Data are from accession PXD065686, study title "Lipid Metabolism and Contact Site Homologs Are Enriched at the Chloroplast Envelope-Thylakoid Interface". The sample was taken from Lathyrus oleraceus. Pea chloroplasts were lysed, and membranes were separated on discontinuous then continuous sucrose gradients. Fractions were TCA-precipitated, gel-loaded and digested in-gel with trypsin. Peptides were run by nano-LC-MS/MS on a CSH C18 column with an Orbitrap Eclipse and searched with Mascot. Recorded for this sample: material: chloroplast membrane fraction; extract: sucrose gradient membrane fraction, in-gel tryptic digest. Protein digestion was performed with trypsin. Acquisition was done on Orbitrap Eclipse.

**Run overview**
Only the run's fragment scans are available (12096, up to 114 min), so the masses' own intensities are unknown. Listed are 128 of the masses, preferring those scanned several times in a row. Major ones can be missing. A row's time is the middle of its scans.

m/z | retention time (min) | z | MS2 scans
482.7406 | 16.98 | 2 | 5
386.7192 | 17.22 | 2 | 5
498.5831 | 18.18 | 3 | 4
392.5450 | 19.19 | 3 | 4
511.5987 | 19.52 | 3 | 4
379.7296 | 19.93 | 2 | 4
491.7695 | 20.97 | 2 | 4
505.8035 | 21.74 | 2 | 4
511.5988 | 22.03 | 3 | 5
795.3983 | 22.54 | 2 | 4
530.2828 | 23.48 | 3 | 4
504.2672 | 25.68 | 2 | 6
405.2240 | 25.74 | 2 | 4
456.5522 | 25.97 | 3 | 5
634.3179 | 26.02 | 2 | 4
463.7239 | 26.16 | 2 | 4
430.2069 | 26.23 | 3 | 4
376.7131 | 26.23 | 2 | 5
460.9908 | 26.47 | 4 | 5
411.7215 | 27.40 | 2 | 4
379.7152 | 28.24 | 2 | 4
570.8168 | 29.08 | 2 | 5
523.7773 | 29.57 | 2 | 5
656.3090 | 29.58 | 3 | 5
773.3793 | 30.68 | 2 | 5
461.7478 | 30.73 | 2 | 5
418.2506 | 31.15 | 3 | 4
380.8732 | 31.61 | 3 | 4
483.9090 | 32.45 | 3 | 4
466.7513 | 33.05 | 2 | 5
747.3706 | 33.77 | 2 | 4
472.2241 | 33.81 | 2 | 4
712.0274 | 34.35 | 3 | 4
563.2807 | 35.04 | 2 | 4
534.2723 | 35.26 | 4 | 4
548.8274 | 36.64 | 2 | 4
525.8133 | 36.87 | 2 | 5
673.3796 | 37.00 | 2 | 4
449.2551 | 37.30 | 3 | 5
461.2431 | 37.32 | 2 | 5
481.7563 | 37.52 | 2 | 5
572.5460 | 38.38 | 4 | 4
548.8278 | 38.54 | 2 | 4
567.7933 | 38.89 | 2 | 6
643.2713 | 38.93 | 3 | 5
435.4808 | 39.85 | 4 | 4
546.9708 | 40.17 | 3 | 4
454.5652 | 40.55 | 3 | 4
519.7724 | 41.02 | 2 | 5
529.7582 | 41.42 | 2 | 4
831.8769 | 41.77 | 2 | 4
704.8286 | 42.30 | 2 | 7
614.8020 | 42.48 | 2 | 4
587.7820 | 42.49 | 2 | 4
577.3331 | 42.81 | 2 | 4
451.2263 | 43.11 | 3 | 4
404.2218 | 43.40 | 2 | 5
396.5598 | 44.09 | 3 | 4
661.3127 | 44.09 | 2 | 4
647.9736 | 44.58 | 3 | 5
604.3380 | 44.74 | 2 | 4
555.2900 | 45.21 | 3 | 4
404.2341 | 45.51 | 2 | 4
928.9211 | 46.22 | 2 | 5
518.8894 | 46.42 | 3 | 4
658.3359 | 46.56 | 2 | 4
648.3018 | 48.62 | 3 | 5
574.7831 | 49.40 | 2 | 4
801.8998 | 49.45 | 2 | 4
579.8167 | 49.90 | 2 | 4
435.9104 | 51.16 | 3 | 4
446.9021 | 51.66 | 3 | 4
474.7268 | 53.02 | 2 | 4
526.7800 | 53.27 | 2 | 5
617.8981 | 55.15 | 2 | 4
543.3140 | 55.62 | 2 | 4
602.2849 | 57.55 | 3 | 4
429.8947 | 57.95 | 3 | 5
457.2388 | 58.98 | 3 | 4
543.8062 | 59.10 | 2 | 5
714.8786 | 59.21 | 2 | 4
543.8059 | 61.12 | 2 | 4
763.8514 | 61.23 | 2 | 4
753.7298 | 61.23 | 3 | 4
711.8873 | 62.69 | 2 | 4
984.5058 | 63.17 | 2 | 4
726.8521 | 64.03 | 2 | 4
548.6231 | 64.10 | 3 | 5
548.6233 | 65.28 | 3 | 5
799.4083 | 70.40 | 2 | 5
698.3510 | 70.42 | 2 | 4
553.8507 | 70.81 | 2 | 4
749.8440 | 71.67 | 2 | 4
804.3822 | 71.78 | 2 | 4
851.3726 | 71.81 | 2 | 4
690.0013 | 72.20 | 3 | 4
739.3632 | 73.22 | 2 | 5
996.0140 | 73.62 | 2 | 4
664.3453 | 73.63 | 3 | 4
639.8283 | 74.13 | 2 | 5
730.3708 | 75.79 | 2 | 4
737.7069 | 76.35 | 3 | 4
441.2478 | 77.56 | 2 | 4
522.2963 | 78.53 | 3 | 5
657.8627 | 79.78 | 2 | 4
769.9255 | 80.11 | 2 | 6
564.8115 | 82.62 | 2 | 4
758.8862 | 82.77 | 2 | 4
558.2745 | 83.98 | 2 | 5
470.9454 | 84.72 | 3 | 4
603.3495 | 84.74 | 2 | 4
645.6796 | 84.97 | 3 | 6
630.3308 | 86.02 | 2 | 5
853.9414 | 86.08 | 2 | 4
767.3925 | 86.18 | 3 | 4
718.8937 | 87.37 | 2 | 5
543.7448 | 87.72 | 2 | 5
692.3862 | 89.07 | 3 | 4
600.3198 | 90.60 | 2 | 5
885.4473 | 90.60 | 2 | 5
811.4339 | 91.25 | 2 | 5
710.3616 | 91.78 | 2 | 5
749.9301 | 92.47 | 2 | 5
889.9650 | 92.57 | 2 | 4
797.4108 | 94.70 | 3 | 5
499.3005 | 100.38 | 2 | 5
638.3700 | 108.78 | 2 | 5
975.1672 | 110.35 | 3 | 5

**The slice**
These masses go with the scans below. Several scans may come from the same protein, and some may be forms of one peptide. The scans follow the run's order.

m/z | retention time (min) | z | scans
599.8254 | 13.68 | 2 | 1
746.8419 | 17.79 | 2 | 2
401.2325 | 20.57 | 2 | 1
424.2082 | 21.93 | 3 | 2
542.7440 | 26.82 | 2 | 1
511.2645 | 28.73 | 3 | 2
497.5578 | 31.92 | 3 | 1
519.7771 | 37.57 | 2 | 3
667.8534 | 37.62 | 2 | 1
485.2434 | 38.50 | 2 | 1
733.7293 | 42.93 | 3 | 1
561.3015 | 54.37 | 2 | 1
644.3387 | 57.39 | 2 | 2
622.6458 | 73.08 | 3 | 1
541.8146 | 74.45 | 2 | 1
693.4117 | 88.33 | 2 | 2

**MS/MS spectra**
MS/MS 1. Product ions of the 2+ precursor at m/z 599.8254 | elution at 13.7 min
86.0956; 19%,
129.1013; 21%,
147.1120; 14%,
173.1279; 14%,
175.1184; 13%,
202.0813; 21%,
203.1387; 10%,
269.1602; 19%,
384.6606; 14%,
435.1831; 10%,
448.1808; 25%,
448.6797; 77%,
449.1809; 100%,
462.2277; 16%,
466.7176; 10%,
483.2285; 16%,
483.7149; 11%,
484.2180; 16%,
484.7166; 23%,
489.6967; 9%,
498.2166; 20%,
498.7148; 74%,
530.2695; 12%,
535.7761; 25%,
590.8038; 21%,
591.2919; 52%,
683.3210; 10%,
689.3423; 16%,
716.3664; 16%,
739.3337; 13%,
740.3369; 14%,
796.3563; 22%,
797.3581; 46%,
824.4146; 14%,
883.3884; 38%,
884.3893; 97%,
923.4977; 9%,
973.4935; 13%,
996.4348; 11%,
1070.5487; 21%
Matches:
  KPANVEANVEK	0.90
From: Calnexin homolog (KIW84_051818, A0A9D4WNC7)
Fragment ions:
86.0956; 19% (unassigned),
129.1013; 21% (y1-H2O),
147.1120; 14% (y1),
173.1279; 14% (unassigned),
175.1184; 13% (unassigned),
202.0813; 21% (unassigned),
203.1387; 10% (unassigned),
269.1602; 19% (unassigned),
384.6606; 14% (unassigned),
435.1831; 10% (unassigned),
448.1808; 25% (unassigned),
448.6797; 77% (unassigned),
449.1809; 100% (unassigned),
462.2277; 16% (unassigned),
466.7176; 10% (unassigned),
483.2285; 16% (unassigned),
483.7149; 11% (unassigned),
484.2180; 16% (unassigned),
484.7166; 23% (unassigned),
489.6967; 9% (unassigned),
498.2166; 20% (unassigned),
498.7148; 74% (unassigned),
530.2695; 12% (unassigned),
535.7761; 25% (y10 2+),
590.8038; 21% (unassigned),
591.2919; 52% (unassigned),
683.3210; 10% (unassigned),
689.3423; 16% (y6),
716.3664; 16% (unassigned),
739.3337; 13% (unassigned),
740.3369; 14% (unassigned),
796.3563; 22% (unassigned),
797.3581; 46% (unassigned),
824.4146; 14% (b8),
883.3884; 38% (unassigned),
884.3893; 97% (unassigned),
923.4977; 9% (b9),
973.4935; 13% (y9),
996.4348; 11% (unassigned),
1070.5487; 21% (y10)

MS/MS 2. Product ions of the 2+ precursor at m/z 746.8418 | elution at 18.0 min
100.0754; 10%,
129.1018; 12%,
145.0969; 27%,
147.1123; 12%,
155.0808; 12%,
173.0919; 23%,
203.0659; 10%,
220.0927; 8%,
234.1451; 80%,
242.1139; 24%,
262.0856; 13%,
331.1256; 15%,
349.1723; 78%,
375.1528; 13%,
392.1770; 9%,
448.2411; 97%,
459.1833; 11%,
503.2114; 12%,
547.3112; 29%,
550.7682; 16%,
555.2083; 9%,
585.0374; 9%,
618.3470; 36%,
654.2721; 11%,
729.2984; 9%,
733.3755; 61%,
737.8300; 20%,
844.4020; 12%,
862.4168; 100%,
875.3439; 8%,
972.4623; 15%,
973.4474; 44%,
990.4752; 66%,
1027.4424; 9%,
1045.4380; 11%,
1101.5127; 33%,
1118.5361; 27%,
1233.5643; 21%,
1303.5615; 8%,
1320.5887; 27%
Matches:
  ATSDQQEDAVVDSK	0.99
From: PGR5-like protein 1A (KIW84_025290, A0A9D4YIU0)
Fragment ions:
100.0754; 10% (unassigned),
129.1018; 12% (y1-H2O),
145.0969; 27% (a2),
147.1123; 12% (y1),
155.0808; 12% (b2-H2O),
173.0919; 23% (b2),
203.0659; 10% (int(SD)),
220.0927; 8% (unassigned),
234.1451; 80% (y2),
242.1139; 24% (b3-H2O),
262.0856; 13% (unassigned),
331.1256; 15% (int(SDQ)),
349.1723; 78% (y3),
375.1528; 13% (b4),
392.1770; 9% (unassigned),
448.2411; 97% (y4),
459.1833; 11% (int(SDQQ)),
503.2114; 12% (b5),
547.3112; 29% (y5),
550.7682; 16% (y10-H2O 2+),
555.2083; 9% (unassigned),
585.0374; 9% (unassigned),
618.3470; 36% (y6),
654.2721; 11% (unassigned),
729.2984; 9% (unassigned),
733.3755; 61% (y7),
737.8300; 20% (precursor-H2O 2+),
844.4020; 12% (y8-H2O),
862.4168; 100% (y8),
875.3439; 8% (b8),
972.4623; 15% (y9-H2O),
973.4474; 44% (y9-NH3),
990.4752; 66% (y9),
1027.4424; 9% (b10-H2O),
1045.4380; 11% (b10),
1101.5127; 33% (y10-NH3),
1118.5361; 27% (y10),
1233.5643; 21% (y11),
1303.5615; 8% (y12-NH3),
1320.5887; 27% (y12)

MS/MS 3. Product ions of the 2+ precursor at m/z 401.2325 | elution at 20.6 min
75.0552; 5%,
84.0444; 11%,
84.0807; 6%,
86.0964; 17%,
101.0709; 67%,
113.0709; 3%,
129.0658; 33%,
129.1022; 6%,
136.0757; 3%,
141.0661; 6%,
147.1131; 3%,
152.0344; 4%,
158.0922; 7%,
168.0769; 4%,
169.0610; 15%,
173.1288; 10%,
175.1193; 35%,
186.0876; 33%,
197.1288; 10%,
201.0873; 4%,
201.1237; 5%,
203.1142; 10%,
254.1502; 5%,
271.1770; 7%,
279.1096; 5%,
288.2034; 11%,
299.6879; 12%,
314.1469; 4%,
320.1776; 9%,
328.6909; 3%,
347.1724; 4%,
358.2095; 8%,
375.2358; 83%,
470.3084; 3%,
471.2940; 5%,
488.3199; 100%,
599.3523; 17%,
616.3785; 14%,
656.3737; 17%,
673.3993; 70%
Matches:
  GAGQISIR	0.99
From: AIG1-type G domain-containing protein (KIW84_014572, A0A9D5GZA4)
Fragment ions:
75.0552; 5% (unassigned),
84.0444; 11% (imm Q-NH3),
84.0807; 6% (unassigned),
86.0964; 17% (imm L/I),
101.0709; 67% (a2),
113.0709; 3% (unassigned),
129.0658; 33% (b2),
129.1022; 6% (unassigned),
136.0757; 3% (unassigned),
141.0661; 6% (unassigned),
147.1131; 3% (unassigned),
152.0344; 4% (unassigned),
158.0922; 7% (a3),
168.0769; 4% (b3-H2O),
169.0610; 15% (unassigned),
173.1288; 10% (int(IS-CO)),
175.1193; 35% (y1),
186.0876; 33% (b3),
197.1288; 10% (unassigned),
201.0873; 4% (unassigned),
201.1237; 5% (int(IS)),
203.1142; 10% (unassigned),
254.1502; 5% (unassigned),
271.1770; 7% (y2-NH3),
279.1096; 5% (unassigned),
288.2034; 11% (y2),
299.6879; 12% (y5-H2O 2+),
314.1469; 4% (b4),
320.1776; 9% (unassigned),
328.6909; 3% (y6-NH3 2+),
347.1724; 4% (unassigned),
358.2095; 8% (y3-NH3),
375.2358; 83% (y3),
470.3084; 3% (y4-H2O),
471.2940; 5% (y4-NH3),
488.3199; 100% (y4),
599.3523; 17% (y5-NH3),
616.3785; 14% (y5),
656.3737; 17% (y6-NH3),
673.3993; 70% (y6)

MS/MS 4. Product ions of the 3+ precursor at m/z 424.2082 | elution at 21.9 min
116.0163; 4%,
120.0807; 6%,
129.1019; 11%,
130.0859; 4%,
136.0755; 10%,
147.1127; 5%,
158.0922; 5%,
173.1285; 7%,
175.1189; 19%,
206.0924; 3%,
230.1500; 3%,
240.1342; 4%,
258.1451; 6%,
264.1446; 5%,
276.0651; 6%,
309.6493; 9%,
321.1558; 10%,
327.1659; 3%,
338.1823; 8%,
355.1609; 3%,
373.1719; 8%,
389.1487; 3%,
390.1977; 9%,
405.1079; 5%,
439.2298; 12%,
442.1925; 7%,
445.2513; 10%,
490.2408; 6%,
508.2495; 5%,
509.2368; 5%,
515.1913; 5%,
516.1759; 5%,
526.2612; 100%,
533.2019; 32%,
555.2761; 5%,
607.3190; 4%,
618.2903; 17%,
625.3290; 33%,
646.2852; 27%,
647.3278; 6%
Matches:
  KEDC(cam)IVSTYR	0.99
From: Pyruvate dehydrogenase E1 component subunit alpha (KIW84_045578, A0A9D4XLG9)
Fragment ions:
116.0163; 4% (unassigned),
120.0807; 6% (unassigned),
129.1019; 11% (unassigned),
130.0859; 4% (unassigned),
136.0755; 10% (imm Y),
147.1127; 5% (unassigned),
158.0922; 5% (y1-NH3),
173.1285; 7% (unassigned),
175.1189; 19% (y1),
206.0924; 3% (unassigned),
230.1500; 3% (a2),
240.1342; 4% (b2-H2O),
258.1451; 6% (b2),
264.1446; 5% (unassigned),
276.0651; 6% (int(DC(cam))),
309.6493; 9% (unassigned),
321.1558; 10% (y2-NH3),
327.1659; 3% (unassigned),
338.1823; 8% (y2),
355.1609; 3% (b3-H2O),
373.1719; 8% (b3),
389.1487; 3% (int(DC(cam)I)),
390.1977; 9% (unassigned),
405.1079; 5% (int(EDC(cam))),
439.2298; 12% (y3),
442.1925; 7% (unassigned),
445.2513; 10% (unassigned),
490.2408; 6% (unassigned),
508.2495; 5% (y4-H2O),
509.2368; 5% (y4-NH3),
515.1913; 5% (b4-H2O),
516.1759; 5% (b4-NH3),
526.2612; 100% (y4),
533.2019; 32% (b4),
555.2761; 5% (unassigned),
607.3190; 4% (y5-H2O),
618.2903; 17% (a5),
625.3290; 33% (y5),
646.2852; 27% (b5),
647.3278; 6% (unassigned)

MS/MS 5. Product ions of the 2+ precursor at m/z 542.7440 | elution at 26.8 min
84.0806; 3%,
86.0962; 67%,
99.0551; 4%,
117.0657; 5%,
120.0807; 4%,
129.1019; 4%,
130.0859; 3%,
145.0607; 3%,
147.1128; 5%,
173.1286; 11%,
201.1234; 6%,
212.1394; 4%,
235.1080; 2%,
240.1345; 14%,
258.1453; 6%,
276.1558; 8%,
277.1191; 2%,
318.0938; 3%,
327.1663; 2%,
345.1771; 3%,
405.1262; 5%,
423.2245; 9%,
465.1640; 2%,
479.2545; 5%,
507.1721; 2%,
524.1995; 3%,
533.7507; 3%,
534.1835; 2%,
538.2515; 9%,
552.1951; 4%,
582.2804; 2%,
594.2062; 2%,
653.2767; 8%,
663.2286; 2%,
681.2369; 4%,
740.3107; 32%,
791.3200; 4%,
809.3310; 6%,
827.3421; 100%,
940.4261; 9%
Matches:
  GSISSN(deam)DFEK	0.99
From: Outer envelope pore protein 16, chloroplastic (OEP16, Q41050)
Fragment ions:
84.0806; 3% (imm K-NH3),
86.0962; 67% (imm L/I),
99.0551; 4% (unassigned),
117.0657; 5% (a2),
120.0807; 4% (imm F),
129.1019; 4% (y1-H2O),
130.0859; 3% (y1-NH3),
145.0607; 3% (b2),
147.1128; 5% (y1),
173.1286; 11% (int(SI-CO)),
201.1234; 6% (int(SI)),
212.1394; 4% (unassigned),
235.1080; 2% (unassigned),
240.1345; 14% (b3-H2O),
258.1453; 6% (b3),
276.1558; 8% (y2),
277.1191; 2% (int(FE)),
318.0938; 3% (int(SN(deam)D)),
327.1663; 2% (b4-H2O),
345.1771; 3% (b4),
405.1262; 5% (int(SSN(deam)D)),
423.2245; 9% (y3),
465.1640; 2% (int(SN(deam)DF)),
479.2545; 5% (unassigned),
507.1721; 2% (int(N(deam)DFE)),
524.1995; 3% (unassigned),
533.7507; 3% (unassigned),
534.1835; 2% (unassigned),
538.2515; 9% (y4),
552.1951; 4% (unassigned),
582.2804; 2% (unassigned),
594.2062; 2% (unassigned),
653.2767; 8% (y5),
663.2286; 2% (unassigned),
681.2369; 4% (unassigned),
740.3107; 32% (y6),
791.3200; 4% (b8-H2O),
809.3310; 6% (b8),
827.3421; 100% (y7),
940.4261; 9% (y8)

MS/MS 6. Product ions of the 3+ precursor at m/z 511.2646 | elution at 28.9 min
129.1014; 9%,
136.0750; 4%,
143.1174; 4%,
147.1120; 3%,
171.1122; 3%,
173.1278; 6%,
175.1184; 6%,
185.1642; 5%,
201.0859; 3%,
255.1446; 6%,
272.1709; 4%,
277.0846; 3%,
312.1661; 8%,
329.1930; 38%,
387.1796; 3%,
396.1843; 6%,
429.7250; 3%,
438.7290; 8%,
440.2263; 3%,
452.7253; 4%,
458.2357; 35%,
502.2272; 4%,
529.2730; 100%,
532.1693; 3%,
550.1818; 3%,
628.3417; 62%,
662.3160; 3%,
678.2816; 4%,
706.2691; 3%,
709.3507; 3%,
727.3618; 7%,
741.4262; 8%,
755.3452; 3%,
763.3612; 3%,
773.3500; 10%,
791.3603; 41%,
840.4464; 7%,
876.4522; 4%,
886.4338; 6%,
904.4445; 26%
Matches:
  LKM(ox)EGSEIVAEGPR	0.98
From: PGR5-like protein 1A (KIW84_025290, A0A9D4YIU0)
Fragment ions:
129.1014; 9% (unassigned),
136.0750; 4% (unassigned),
143.1174; 4% (int(VA-CO)),
147.1120; 3% (unassigned),
171.1122; 3% (int(VA)),
173.1278; 6% (unassigned),
175.1184; 6% (y1),
185.1642; 5% (unassigned),
201.0859; 3% (int(AE)),
255.1446; 6% (y2-NH3),
272.1709; 4% (y2),
277.0846; 3% (int(M(ox)E)),
312.1661; 8% (y3-NH3),
329.1930; 38% (y3),
387.1796; 3% (b7-H2O 2+),
396.1843; 6% (b7 2+),
429.7250; 3% (unassigned),
438.7290; 8% (unassigned),
440.2263; 3% (y4-H2O),
452.7253; 4% (b8 2+),
458.2357; 35% (y4),
502.2272; 4% (unassigned),
529.2730; 100% (y5),
532.1693; 3% (unassigned),
550.1818; 3% (unassigned),
628.3417; 62% (y6),
662.3160; 3% (b6),
678.2816; 4% (unassigned),
706.2691; 3% (unassigned),
709.3507; 3% (unassigned),
727.3618; 7% (b7-CH4SO),
741.4262; 8% (y7),
755.3452; 3% (unassigned),
763.3612; 3% (a7),
773.3500; 10% (b7-H2O),
791.3603; 41% (b7),
840.4464; 7% (b8-CH4SO),
876.4522; 4% (a8),
886.4338; 6% (b8-H2O),
904.4445; 26% (b8)

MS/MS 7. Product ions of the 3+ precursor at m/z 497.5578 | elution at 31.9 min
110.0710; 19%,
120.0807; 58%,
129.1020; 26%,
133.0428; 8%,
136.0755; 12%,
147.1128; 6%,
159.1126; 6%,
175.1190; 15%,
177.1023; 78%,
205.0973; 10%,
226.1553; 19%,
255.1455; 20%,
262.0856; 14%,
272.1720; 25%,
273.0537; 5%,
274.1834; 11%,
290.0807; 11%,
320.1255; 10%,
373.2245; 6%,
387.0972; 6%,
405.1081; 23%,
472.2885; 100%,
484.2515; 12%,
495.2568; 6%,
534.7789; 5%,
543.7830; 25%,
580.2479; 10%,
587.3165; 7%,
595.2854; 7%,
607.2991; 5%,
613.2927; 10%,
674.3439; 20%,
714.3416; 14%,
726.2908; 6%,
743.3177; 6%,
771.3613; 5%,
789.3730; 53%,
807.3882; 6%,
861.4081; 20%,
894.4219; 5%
Matches:
  C(cam)EDPKFTEGTAHV	0.99
From: Pyruvate dehydrogenase E1 component subunit alpha (KIW84_045578, A0A9D4XLG9)
Fragment ions:
110.0710; 19% (imm H),
120.0807; 58% (imm F),
129.1020; 26% (unassigned),
133.0428; 8% (a1),
136.0755; 12% (unassigned),
147.1128; 6% (unassigned),
159.1126; 6% (unassigned),
175.1190; 15% (unassigned),
177.1023; 78% (unassigned),
205.0973; 10% (unassigned),
226.1553; 19% (unassigned),
255.1455; 20% (y2),
262.0856; 14% (a2),
272.1720; 25% (unassigned),
273.0537; 5% (unassigned),
274.1834; 11% (unassigned),
290.0807; 11% (b2),
320.1255; 10% (unassigned),
373.2245; 6% (int(PKF)),
387.0972; 6% (b3-H2O),
405.1081; 23% (b3),
472.2885; 100% (unassigned),
484.2515; 12% (y5),
495.2568; 6% (y9 2+),
534.7789; 5% (y10-H2O 2+),
543.7830; 25% (y10 2+),
580.2479; 10% (unassigned),
587.3165; 7% (unassigned),
595.2854; 7% (y6-H2O),
607.2991; 5% (unassigned),
613.2927; 10% (y6),
674.3439; 20% (unassigned),
714.3416; 14% (y7),
726.2908; 6% (unassigned),
743.3177; 6% (unassigned),
771.3613; 5% (unassigned),
789.3730; 53% (unassigned),
807.3882; 6% (unassigned),
861.4081; 20% (y8),
894.4219; 5% (unassigned)

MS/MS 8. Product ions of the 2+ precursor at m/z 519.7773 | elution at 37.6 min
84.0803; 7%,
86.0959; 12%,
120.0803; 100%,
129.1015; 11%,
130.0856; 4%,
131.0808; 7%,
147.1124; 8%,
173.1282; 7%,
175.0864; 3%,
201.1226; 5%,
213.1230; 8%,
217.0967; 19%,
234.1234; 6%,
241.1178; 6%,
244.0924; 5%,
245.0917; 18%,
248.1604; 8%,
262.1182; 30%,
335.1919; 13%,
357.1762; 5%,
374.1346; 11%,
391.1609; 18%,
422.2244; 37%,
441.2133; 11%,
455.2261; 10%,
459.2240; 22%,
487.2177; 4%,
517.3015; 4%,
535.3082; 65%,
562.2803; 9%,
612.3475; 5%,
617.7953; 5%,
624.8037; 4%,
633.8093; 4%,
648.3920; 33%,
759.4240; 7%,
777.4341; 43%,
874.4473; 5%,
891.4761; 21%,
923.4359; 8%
Matches:
  FNEIISSTK	0.99
From: ATP synthase subunit alpha, chloroplastic (atpA, P08215)
Fragment ions:
84.0803; 7% (imm K-NH3),
86.0959; 12% (imm L/I),
120.0803; 100% (imm F),
129.1015; 11% (y1-H2O),
130.0856; 4% (y1-NH3),
131.0808; 7% (unassigned),
147.1124; 8% (y1),
173.1282; 7% (int(IS-CO)),
175.0864; 3% (unassigned),
201.1226; 5% (int(IS)),
213.1230; 8% (unassigned),
217.0967; 19% (unassigned),
234.1234; 6% (a2),
241.1178; 6% (unassigned),
244.0924; 5% (int(NE)),
245.0917; 18% (b2-NH3),
248.1604; 8% (y2),
262.1182; 30% (b2),
335.1919; 13% (y3),
357.1762; 5% (int(NEI)),
374.1346; 11% (b3-NH3),
391.1609; 18% (b3),
422.2244; 37% (y4),
441.2133; 11% (unassigned),
455.2261; 10% (unassigned),
459.2240; 22% (unassigned),
487.2177; 4% (b4-NH3),
517.3015; 4% (y5-H2O),
535.3082; 65% (y5),
562.2803; 9% (unassigned),
612.3475; 5% (unassigned),
617.7953; 5% (unassigned),
624.8037; 4% (unassigned),
633.8093; 4% (unassigned),
648.3920; 33% (y6),
759.4240; 7% (y7-H2O),
777.4341; 43% (y7),
874.4473; 5% (unassigned),
891.4761; 21% (y8),
923.4359; 8% (unassigned)

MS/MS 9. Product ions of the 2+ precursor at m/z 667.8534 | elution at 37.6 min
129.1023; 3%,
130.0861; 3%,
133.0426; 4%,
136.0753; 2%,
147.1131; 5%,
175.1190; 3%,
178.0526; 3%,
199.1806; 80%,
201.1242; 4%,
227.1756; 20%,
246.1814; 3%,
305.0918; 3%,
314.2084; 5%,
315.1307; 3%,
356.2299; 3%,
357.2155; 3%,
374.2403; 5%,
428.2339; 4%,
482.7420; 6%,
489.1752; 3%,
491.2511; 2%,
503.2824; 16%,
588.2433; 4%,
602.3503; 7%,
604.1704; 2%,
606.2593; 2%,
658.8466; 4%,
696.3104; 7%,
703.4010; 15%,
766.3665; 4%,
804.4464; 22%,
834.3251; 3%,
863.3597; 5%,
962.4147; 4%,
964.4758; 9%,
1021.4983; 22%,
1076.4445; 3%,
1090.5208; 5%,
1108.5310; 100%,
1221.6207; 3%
Matches:
  LISGC(cam)TTVEQVK	0.99
From: peptidylprolyl isomerase (KIW84_020261, A0A9D5B8B1)
Fragment ions:
129.1023; 3% (y1-H2O),
130.0861; 3% (y1-NH3),
133.0426; 4% (imm C(cam)),
136.0753; 2% (unassigned),
147.1131; 5% (y1),
175.1190; 3% (unassigned),
178.0526; 3% (unassigned),
199.1806; 80% (a2),
201.1242; 4% (int(IS)),
227.1756; 20% (b2),
246.1814; 3% (y2),
305.0918; 3% (int(SGC(cam))),
314.2084; 5% (b3),
315.1307; 3% (unassigned),
356.2299; 3% (y3-H2O),
357.2155; 3% (y3-NH3),
374.2403; 5% (y3),
428.2339; 4% (unassigned),
482.7420; 6% (y8 2+),
489.1752; 3% (unassigned),
491.2511; 2% (unassigned),
503.2824; 16% (y4),
588.2433; 4% (unassigned),
602.3503; 7% (y5),
604.1704; 2% (unassigned),
606.2593; 2% (unassigned),
658.8466; 4% (precursor-H2O 2+),
696.3104; 7% (unassigned),
703.4010; 15% (y6),
766.3665; 4% (unassigned),
804.4464; 22% (y7),
834.3251; 3% (unassigned),
863.3597; 5% (unassigned),
962.4147; 4% (unassigned),
964.4758; 9% (y8),
1021.4983; 22% (y9),
1076.4445; 3% (unassigned),
1090.5208; 5% (y10-H2O),
1108.5310; 100% (y10),
1221.6207; 3% (y11)

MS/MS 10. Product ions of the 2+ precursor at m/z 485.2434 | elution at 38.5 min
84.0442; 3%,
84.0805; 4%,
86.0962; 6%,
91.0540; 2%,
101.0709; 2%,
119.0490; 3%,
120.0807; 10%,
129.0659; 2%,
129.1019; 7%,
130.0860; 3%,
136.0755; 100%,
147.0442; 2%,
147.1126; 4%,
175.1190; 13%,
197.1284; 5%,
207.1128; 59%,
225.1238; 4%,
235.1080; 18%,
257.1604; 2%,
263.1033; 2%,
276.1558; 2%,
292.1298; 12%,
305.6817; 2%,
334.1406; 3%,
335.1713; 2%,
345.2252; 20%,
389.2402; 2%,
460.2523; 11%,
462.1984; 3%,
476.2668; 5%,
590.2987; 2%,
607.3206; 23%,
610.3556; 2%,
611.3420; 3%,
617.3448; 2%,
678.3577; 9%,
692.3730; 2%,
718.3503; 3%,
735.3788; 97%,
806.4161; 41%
Matches:
  YAGAFDAVR	0.99
From: Mitochondrial carnitine/acylcarnitine carrier-like protein (KIW84_043524, A0A9D4XIK2)
Fragment ions:
84.0442; 3% (unassigned),
84.0805; 4% (unassigned),
86.0962; 6% (unassigned),
91.0540; 2% (unassigned),
101.0709; 2% (int(AG-CO)),
119.0490; 3% (unassigned),
120.0807; 10% (imm F),
129.0659; 2% (int(AG)),
129.1019; 7% (unassigned),
130.0860; 3% (unassigned),
136.0755; 100% (imm Y),
147.0442; 2% (unassigned),
147.1126; 4% (unassigned),
175.1190; 13% (y1),
197.1284; 5% (unassigned),
207.1128; 59% (a2),
225.1238; 4% (unassigned),
235.1080; 18% (b2),
257.1604; 2% (y2-NH3),
263.1033; 2% (int(FD)),
276.1558; 2% (unassigned),
292.1298; 12% (b3),
305.6817; 2% (unassigned),
334.1406; 3% (int(AFD)),
335.1713; 2% (unassigned),
345.2252; 20% (y3),
389.2402; 2% (unassigned),
460.2523; 11% (y4),
462.1984; 3% (unassigned),
476.2668; 5% (unassigned),
590.2987; 2% (y5-NH3),
607.3206; 23% (y5),
610.3556; 2% (unassigned),
611.3420; 3% (unassigned),
617.3448; 2% (unassigned),
678.3577; 9% (y6),
692.3730; 2% (unassigned),
718.3503; 3% (y7-NH3),
735.3788; 97% (y7),
806.4161; 41% (y8)

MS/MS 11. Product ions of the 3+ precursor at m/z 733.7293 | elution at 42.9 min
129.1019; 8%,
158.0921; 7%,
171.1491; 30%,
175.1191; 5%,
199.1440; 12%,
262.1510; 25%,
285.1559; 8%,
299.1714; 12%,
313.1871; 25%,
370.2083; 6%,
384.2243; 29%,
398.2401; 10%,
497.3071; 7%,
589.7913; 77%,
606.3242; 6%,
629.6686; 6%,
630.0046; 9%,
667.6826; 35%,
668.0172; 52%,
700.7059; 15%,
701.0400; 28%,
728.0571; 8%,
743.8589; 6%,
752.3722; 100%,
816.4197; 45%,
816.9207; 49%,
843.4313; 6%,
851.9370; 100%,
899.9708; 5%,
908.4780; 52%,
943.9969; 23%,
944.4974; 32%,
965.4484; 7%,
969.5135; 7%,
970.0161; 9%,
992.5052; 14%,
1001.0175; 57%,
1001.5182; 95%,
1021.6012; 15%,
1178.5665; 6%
Matches:
  VVNALAKPIDGRGEISTSESR	0.99
From: ATP synthase subunit alpha, chloroplastic (atpA, P08215)
Fragment ions:
129.1019; 8% (unassigned),
158.0921; 7% (y1-NH3),
171.1491; 30% (a2),
175.1191; 5% (y1),
199.1440; 12% (b2),
262.1510; 25% (y2),
285.1559; 8% (int(VNA)),
299.1714; 12% (int(NAL)),
313.1871; 25% (b3),
370.2083; 6% (int(NALA)),
384.2243; 29% (b4),
398.2401; 10% (int(VNAL)),
497.3071; 7% (b5),
589.7913; 77% (y11 2+),
606.3242; 6% (unassigned),
629.6686; 6% (y18 3+),
630.0046; 9% (y18 3+ isotope),
667.6826; 35% (y19 3+),
668.0172; 52% (y19 3+ isotope),
700.7059; 15% (y20 3+),
701.0400; 28% (y20 3+ isotope),
728.0571; 8% (precursor-NH3 3+),
743.8589; 6% (y14-NH3 2+),
752.3722; 100% (y14 2+),
816.4197; 45% (y15 2+),
816.9207; 49% (y15 2+ isotope),
843.4313; 6% (y16-NH3 2+),
851.9370; 100% (y16 2+),
899.9708; 5% (y17-NH3 2+),
908.4780; 52% (y17 2+),
943.9969; 23% (y18 2+),
944.4974; 32% (y18 2+ isotope),
965.4484; 7% (y9),
969.5135; 7% (b19 2+),
970.0161; 9% (b19 2+ isotope),
992.5052; 14% (y19-NH3 2+),
1001.0175; 57% (y19 2+),
1001.5182; 95% (y19 2+ isotope),
1021.6012; 15% (b10),
1178.5665; 6% (y11)

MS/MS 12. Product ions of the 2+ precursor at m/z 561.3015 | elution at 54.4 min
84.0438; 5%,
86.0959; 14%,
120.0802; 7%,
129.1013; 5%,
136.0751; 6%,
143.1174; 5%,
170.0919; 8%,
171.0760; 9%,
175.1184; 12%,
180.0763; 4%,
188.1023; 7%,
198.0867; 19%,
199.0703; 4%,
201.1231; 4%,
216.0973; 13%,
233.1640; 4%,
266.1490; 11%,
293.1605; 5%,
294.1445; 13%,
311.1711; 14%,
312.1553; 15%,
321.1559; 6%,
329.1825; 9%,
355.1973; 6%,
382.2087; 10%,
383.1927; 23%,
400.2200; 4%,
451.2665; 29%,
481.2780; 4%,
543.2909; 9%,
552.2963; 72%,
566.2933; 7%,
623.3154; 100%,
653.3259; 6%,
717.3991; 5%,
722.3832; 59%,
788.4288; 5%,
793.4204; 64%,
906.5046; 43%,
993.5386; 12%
Matches:
  QSLAVGDIYR	0.99
From: peptidylprolyl isomerase (KIW84_020261, A0A9D5B8B1)
Fragment ions:
84.0438; 5% (imm Q-NH3),
86.0959; 14% (imm L/I),
120.0802; 7% (unassigned),
129.1013; 5% (unassigned),
136.0751; 6% (imm Y),
143.1174; 5% (unassigned),
170.0919; 8% (unassigned),
171.0760; 9% (unassigned),
175.1184; 12% (y1),
180.0763; 4% (unassigned),
188.1023; 7% (a2),
198.0867; 19% (b2-H2O),
199.0703; 4% (b2-NH3),
201.1231; 4% (int(SL)),
216.0973; 13% (b2),
233.1640; 4% (unassigned),
266.1490; 11% (unassigned),
293.1605; 5% (unassigned),
294.1445; 13% (unassigned),
311.1711; 14% (b3-H2O),
312.1553; 15% (unassigned),
321.1559; 6% (y2-NH3),
329.1825; 9% (b3),
355.1973; 6% (unassigned),
382.2087; 10% (b4-H2O),
383.1927; 23% (b4-NH3),
400.2200; 4% (b4),
451.2665; 29% (y3),
481.2780; 4% (b5-H2O),
543.2909; 9% (unassigned),
552.2963; 72% (precursor-H2O 2+),
566.2933; 7% (y4),
623.3154; 100% (y5),
653.3259; 6% (b7-H2O),
717.3991; 5% (unassigned),
722.3832; 59% (y6),
788.4288; 5% (unassigned),
793.4204; 64% (y7),
906.5046; 43% (y8),
993.5386; 12% (y9)

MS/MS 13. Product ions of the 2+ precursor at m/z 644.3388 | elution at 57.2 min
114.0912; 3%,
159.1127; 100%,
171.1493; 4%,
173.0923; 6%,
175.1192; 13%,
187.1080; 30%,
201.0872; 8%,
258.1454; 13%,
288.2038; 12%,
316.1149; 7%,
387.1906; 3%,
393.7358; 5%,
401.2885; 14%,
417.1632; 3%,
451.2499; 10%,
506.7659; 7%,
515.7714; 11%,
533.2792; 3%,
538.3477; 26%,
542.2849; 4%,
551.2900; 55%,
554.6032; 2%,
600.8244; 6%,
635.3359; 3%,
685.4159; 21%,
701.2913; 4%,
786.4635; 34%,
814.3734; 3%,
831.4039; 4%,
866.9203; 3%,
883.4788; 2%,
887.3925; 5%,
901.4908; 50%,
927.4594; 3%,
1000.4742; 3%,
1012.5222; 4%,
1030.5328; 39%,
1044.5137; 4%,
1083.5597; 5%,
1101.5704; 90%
Matches:
  SVAEDTFHIIR	0.99
From: Outer envelope pore protein 16, chloroplastic (OEP16, Q41050)
Fragment ions:
114.0912; 3% (unassigned),
159.1127; 100% (a2),
171.1493; 4% (unassigned),
173.0923; 6% (int(AE-CO)),
175.1192; 13% (y1),
187.1080; 30% (b2),
201.0872; 8% (int(AE)),
258.1454; 13% (b3),
288.2038; 12% (y2),
316.1149; 7% (int(AED)),
387.1906; 3% (b4),
393.7358; 5% (y6 2+),
401.2885; 14% (y3),
417.1632; 3% (int(AEDT)),
451.2499; 10% (y7 2+),
506.7659; 7% (y8-H2O 2+),
515.7714; 11% (y8 2+),
533.2792; 3% (unassigned),
538.3477; 26% (y4),
542.2849; 4% (y9-H2O 2+),
551.2900; 55% (y9 2+),
554.6032; 2% (unassigned),
600.8244; 6% (y10 2+),
635.3359; 3% (precursor-H2O 2+),
685.4159; 21% (y5),
701.2913; 4% (unassigned),
786.4635; 34% (y6),
814.3734; 3% (unassigned),
831.4039; 4% (unassigned),
866.9203; 3% (unassigned),
883.4788; 2% (y7-H2O),
887.3925; 5% (b8),
901.4908; 50% (y7),
927.4594; 3% (unassigned),
1000.4742; 3% (b9),
1012.5222; 4% (y8-H2O),
1030.5328; 39% (y8),
1044.5137; 4% (unassigned),
1083.5597; 5% (y9-H2O),
1101.5704; 90% (y9)

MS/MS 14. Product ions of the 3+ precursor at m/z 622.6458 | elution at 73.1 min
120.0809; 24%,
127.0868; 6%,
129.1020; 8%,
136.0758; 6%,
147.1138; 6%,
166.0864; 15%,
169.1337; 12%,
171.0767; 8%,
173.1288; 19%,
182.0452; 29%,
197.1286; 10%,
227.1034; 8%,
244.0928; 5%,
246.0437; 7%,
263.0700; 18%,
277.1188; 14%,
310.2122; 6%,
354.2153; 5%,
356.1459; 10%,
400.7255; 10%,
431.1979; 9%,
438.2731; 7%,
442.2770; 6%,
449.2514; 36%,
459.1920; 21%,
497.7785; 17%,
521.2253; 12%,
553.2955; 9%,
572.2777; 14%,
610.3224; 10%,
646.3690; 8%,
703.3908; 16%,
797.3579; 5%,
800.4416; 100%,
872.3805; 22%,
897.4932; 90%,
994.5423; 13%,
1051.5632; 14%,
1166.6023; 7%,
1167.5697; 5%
Matches:
  DM(ox)PVLQDGPPPGGFAPVR	0.99
From: NADH dehydrogenase [ubiquinone] 1 alpha subcomplex subunit 13 (KIW84_063502, A0A9D5A6W5)
Fragment ions:
120.0809; 24% (imm F),
127.0868; 6% (unassigned),
129.1020; 8% (unassigned),
136.0758; 6% (unassigned),
147.1138; 6% (unassigned),
166.0864; 15% (unassigned),
169.1337; 12% (int(PV-CO)),
171.0767; 8% (unassigned),
173.1288; 19% (unassigned),
182.0452; 29% (unassigned),
197.1286; 10% (int(PV)),
227.1034; 8% (unassigned),
244.0928; 5% (int(QD)),
246.0437; 7% (unassigned),
263.0700; 18% (b2),
277.1188; 14% (unassigned),
310.2122; 6% (int(PVL)),
354.2153; 5% (y3-NH3),
356.1459; 10% (unassigned),
400.7255; 10% (y8 2+),
431.1979; 9% (a4),
438.2731; 7% (int(PVLQ)),
442.2770; 6% (y4),
449.2514; 36% (y9 2+),
459.1920; 21% (b4),
497.7785; 17% (y10 2+),
521.2253; 12% (unassigned),
553.2955; 9% (int(PVLQD)),
572.2777; 14% (b5),
610.3224; 10% (int(PVLQDG)),
646.3690; 8% (y6),
703.3908; 16% (y7),
797.3579; 5% (b7-H2O),
800.4416; 100% (y8),
872.3805; 22% (b8),
897.4932; 90% (y9),
994.5423; 13% (y10),
1051.5632; 14% (y11),
1166.6023; 7% (y12),
1167.5697; 5% (unassigned)

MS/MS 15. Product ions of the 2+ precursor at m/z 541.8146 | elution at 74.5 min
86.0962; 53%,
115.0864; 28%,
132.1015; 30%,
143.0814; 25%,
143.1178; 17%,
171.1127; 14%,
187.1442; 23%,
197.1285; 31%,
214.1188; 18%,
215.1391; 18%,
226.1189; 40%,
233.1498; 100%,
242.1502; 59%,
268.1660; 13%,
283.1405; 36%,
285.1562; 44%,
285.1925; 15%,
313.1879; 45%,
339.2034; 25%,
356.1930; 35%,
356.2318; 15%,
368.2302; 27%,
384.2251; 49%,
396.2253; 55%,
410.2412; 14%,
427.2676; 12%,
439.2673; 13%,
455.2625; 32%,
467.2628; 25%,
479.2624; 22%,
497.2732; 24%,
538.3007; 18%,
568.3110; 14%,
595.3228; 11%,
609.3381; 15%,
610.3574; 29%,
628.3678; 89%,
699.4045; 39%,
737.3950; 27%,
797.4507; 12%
Matches:
  AAVAAAPQGLTI	0.99
From: RuBisCO large subunit-binding protein subunit alpha, chloroplastic (P08926)
Fragment ions:
86.0962; 53% (imm L/I),
115.0864; 28% (a2),
132.1015; 30% (y1),
143.0814; 25% (b2),
143.1178; 17% (int(AV-CO)),
171.1127; 14% (int(AV)),
187.1442; 23% (unassigned),
197.1285; 31% (unassigned),
214.1188; 18% (int(AAA)),
215.1391; 18% (y2-H2O),
226.1189; 40% (int(PQ)),
233.1498; 100% (y2),
242.1502; 59% (b3),
268.1660; 13% (unassigned),
283.1405; 36% (int(PQG)),
285.1562; 44% (unassigned),
285.1925; 15% (a4),
313.1879; 45% (b4),
339.2034; 25% (unassigned),
356.1930; 35% (unassigned),
356.2318; 15% (a5),
368.2302; 27% (unassigned),
384.2251; 49% (b5),
396.2253; 55% (int(PQGL)),
410.2412; 14% (unassigned),
427.2676; 12% (a6),
439.2673; 13% (unassigned),
455.2625; 32% (b6),
467.2628; 25% (unassigned),
479.2624; 22% (unassigned),
497.2732; 24% (int(PQGLT)),
538.3007; 18% (unassigned),
568.3110; 14% (unassigned),
595.3228; 11% (unassigned),
609.3381; 15% (unassigned),
610.3574; 29% (y6-H2O),
628.3678; 89% (y6),
699.4045; 39% (y7),
737.3950; 27% (b9),
797.4507; 12% (unassigned)

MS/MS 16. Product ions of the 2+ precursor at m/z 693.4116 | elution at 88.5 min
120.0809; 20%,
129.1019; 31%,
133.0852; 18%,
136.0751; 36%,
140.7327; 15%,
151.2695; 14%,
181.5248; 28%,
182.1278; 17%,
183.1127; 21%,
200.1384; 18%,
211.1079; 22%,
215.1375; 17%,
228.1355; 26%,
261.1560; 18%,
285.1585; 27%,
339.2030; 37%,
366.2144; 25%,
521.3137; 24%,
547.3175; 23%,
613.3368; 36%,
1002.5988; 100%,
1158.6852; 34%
Matches:
  QVGVPSVVVFLNK	0.90
From: Elongation factor Tu, chloroplastic (tufA, O24310)
Fragment ions:
120.0809; 20% (imm F),
129.1019; 31% (y1-H2O),
133.0852; 18% (unassigned),
136.0751; 36% (unassigned),
140.7327; 15% (unassigned),
151.2695; 14% (unassigned),
181.5248; 28% (unassigned),
182.1278; 17% (unassigned),
183.1127; 21% (unassigned),
200.1384; 18% (a2),
211.1079; 22% (b2-NH3),
215.1375; 17% (unassigned),
228.1355; 26% (b2),
261.1560; 18% (y2),
285.1585; 27% (b3),
339.2030; 37% (unassigned),
366.2144; 25% (b4-H2O),
521.3137; 24% (y4),
547.3175; 23% (unassigned),
613.3368; 36% (unassigned),
1002.5988; 100% (y9),
1158.6852; 34% (y11)

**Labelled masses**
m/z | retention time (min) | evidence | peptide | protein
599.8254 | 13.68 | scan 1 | KPANVEANVEK | Calnexin homolog (A0A9D4WNC7)
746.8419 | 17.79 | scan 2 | ATSDQQEDAVVDSK | PGR5-like protein 1A (A0A9D4YIU0)
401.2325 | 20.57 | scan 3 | GAGQISIR | AIG1-type G domain-containing protein (A0A9D5GZA4)
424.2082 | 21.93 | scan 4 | KEDC(cam)IVSTYR | Pyruvate dehydrogenase E1 component subunit alpha (A0A9D4XLG9)
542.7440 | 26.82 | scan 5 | GSISSN(deam)DFEK | OEP16
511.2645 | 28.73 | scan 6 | LKM(ox)EGSEIVAEGPR | PGR5-like protein 1A (A0A9D4YIU0)
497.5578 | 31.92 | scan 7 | C(cam)EDPKFTEGTAHV | Pyruvate dehydrogenase E1 component subunit alpha (A0A9D4XLG9)
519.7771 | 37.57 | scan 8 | FNEIISSTK | atpA
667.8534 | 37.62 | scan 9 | LISGC(cam)TTVEQVK | peptidylprolyl isomerase (A0A9D5B8B1)
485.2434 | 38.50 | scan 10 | YAGAFDAVR | Mitochondrial carnitine/acylcarnitine carrier-like protein (A0A9D4XIK2)
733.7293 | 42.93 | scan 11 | VVNALAKPIDGRGEISTSESR | atpA
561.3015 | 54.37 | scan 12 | QSLAVGDIYR | peptidylprolyl isomerase (A0A9D5B8B1)
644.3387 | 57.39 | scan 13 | SVAEDTFHIIR | OEP16
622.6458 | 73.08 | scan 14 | DM(ox)PVLQDGPPPGGFAPVR | NADH dehydrogenase [ubiquinone] 1 alpha subcomplex subunit 13 (A0A9D5A6W5)
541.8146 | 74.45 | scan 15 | AAVAAAPQGLTI | RuBisCO large subunit-binding protein subunit alpha, chloroplastic (P08926)
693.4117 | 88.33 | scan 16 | QVGVPSVVVFLNK | tufA

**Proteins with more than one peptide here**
- Scans 2 and 6: 2 peptides of PGR5-like protein 1A (KIW84_025290, A0A9D4YIU0). These scans cover residues 59-72 and 164-177 of its 317 residues.
- Scans 4 and 7: 2 peptides of Pyruvate dehydrogenase E1 component subunit alpha (KIW84_045578, A0A9D4XLG9). These scans cover residues 137-146 and 421-433 of its 433 residues.
- Scans 5 and 13: 2 peptides of Outer envelope pore protein 16, chloroplastic (OEP16, Q41050). These scans cover residues 44-54 and 56-65 of its 146 residues.
- Scans 8 and 11: 2 peptides of ATP synthase subunit alpha, chloroplastic (atpA, P08215). These scans cover residues 108-128 and 472-480 of its 501 residues.
- Scans 9 and 12: 2 peptides of peptidylprolyl isomerase (KIW84_020261, A0A9D5B8B1). These scans cover residues 363-374 and 466-475 of its 537 residues.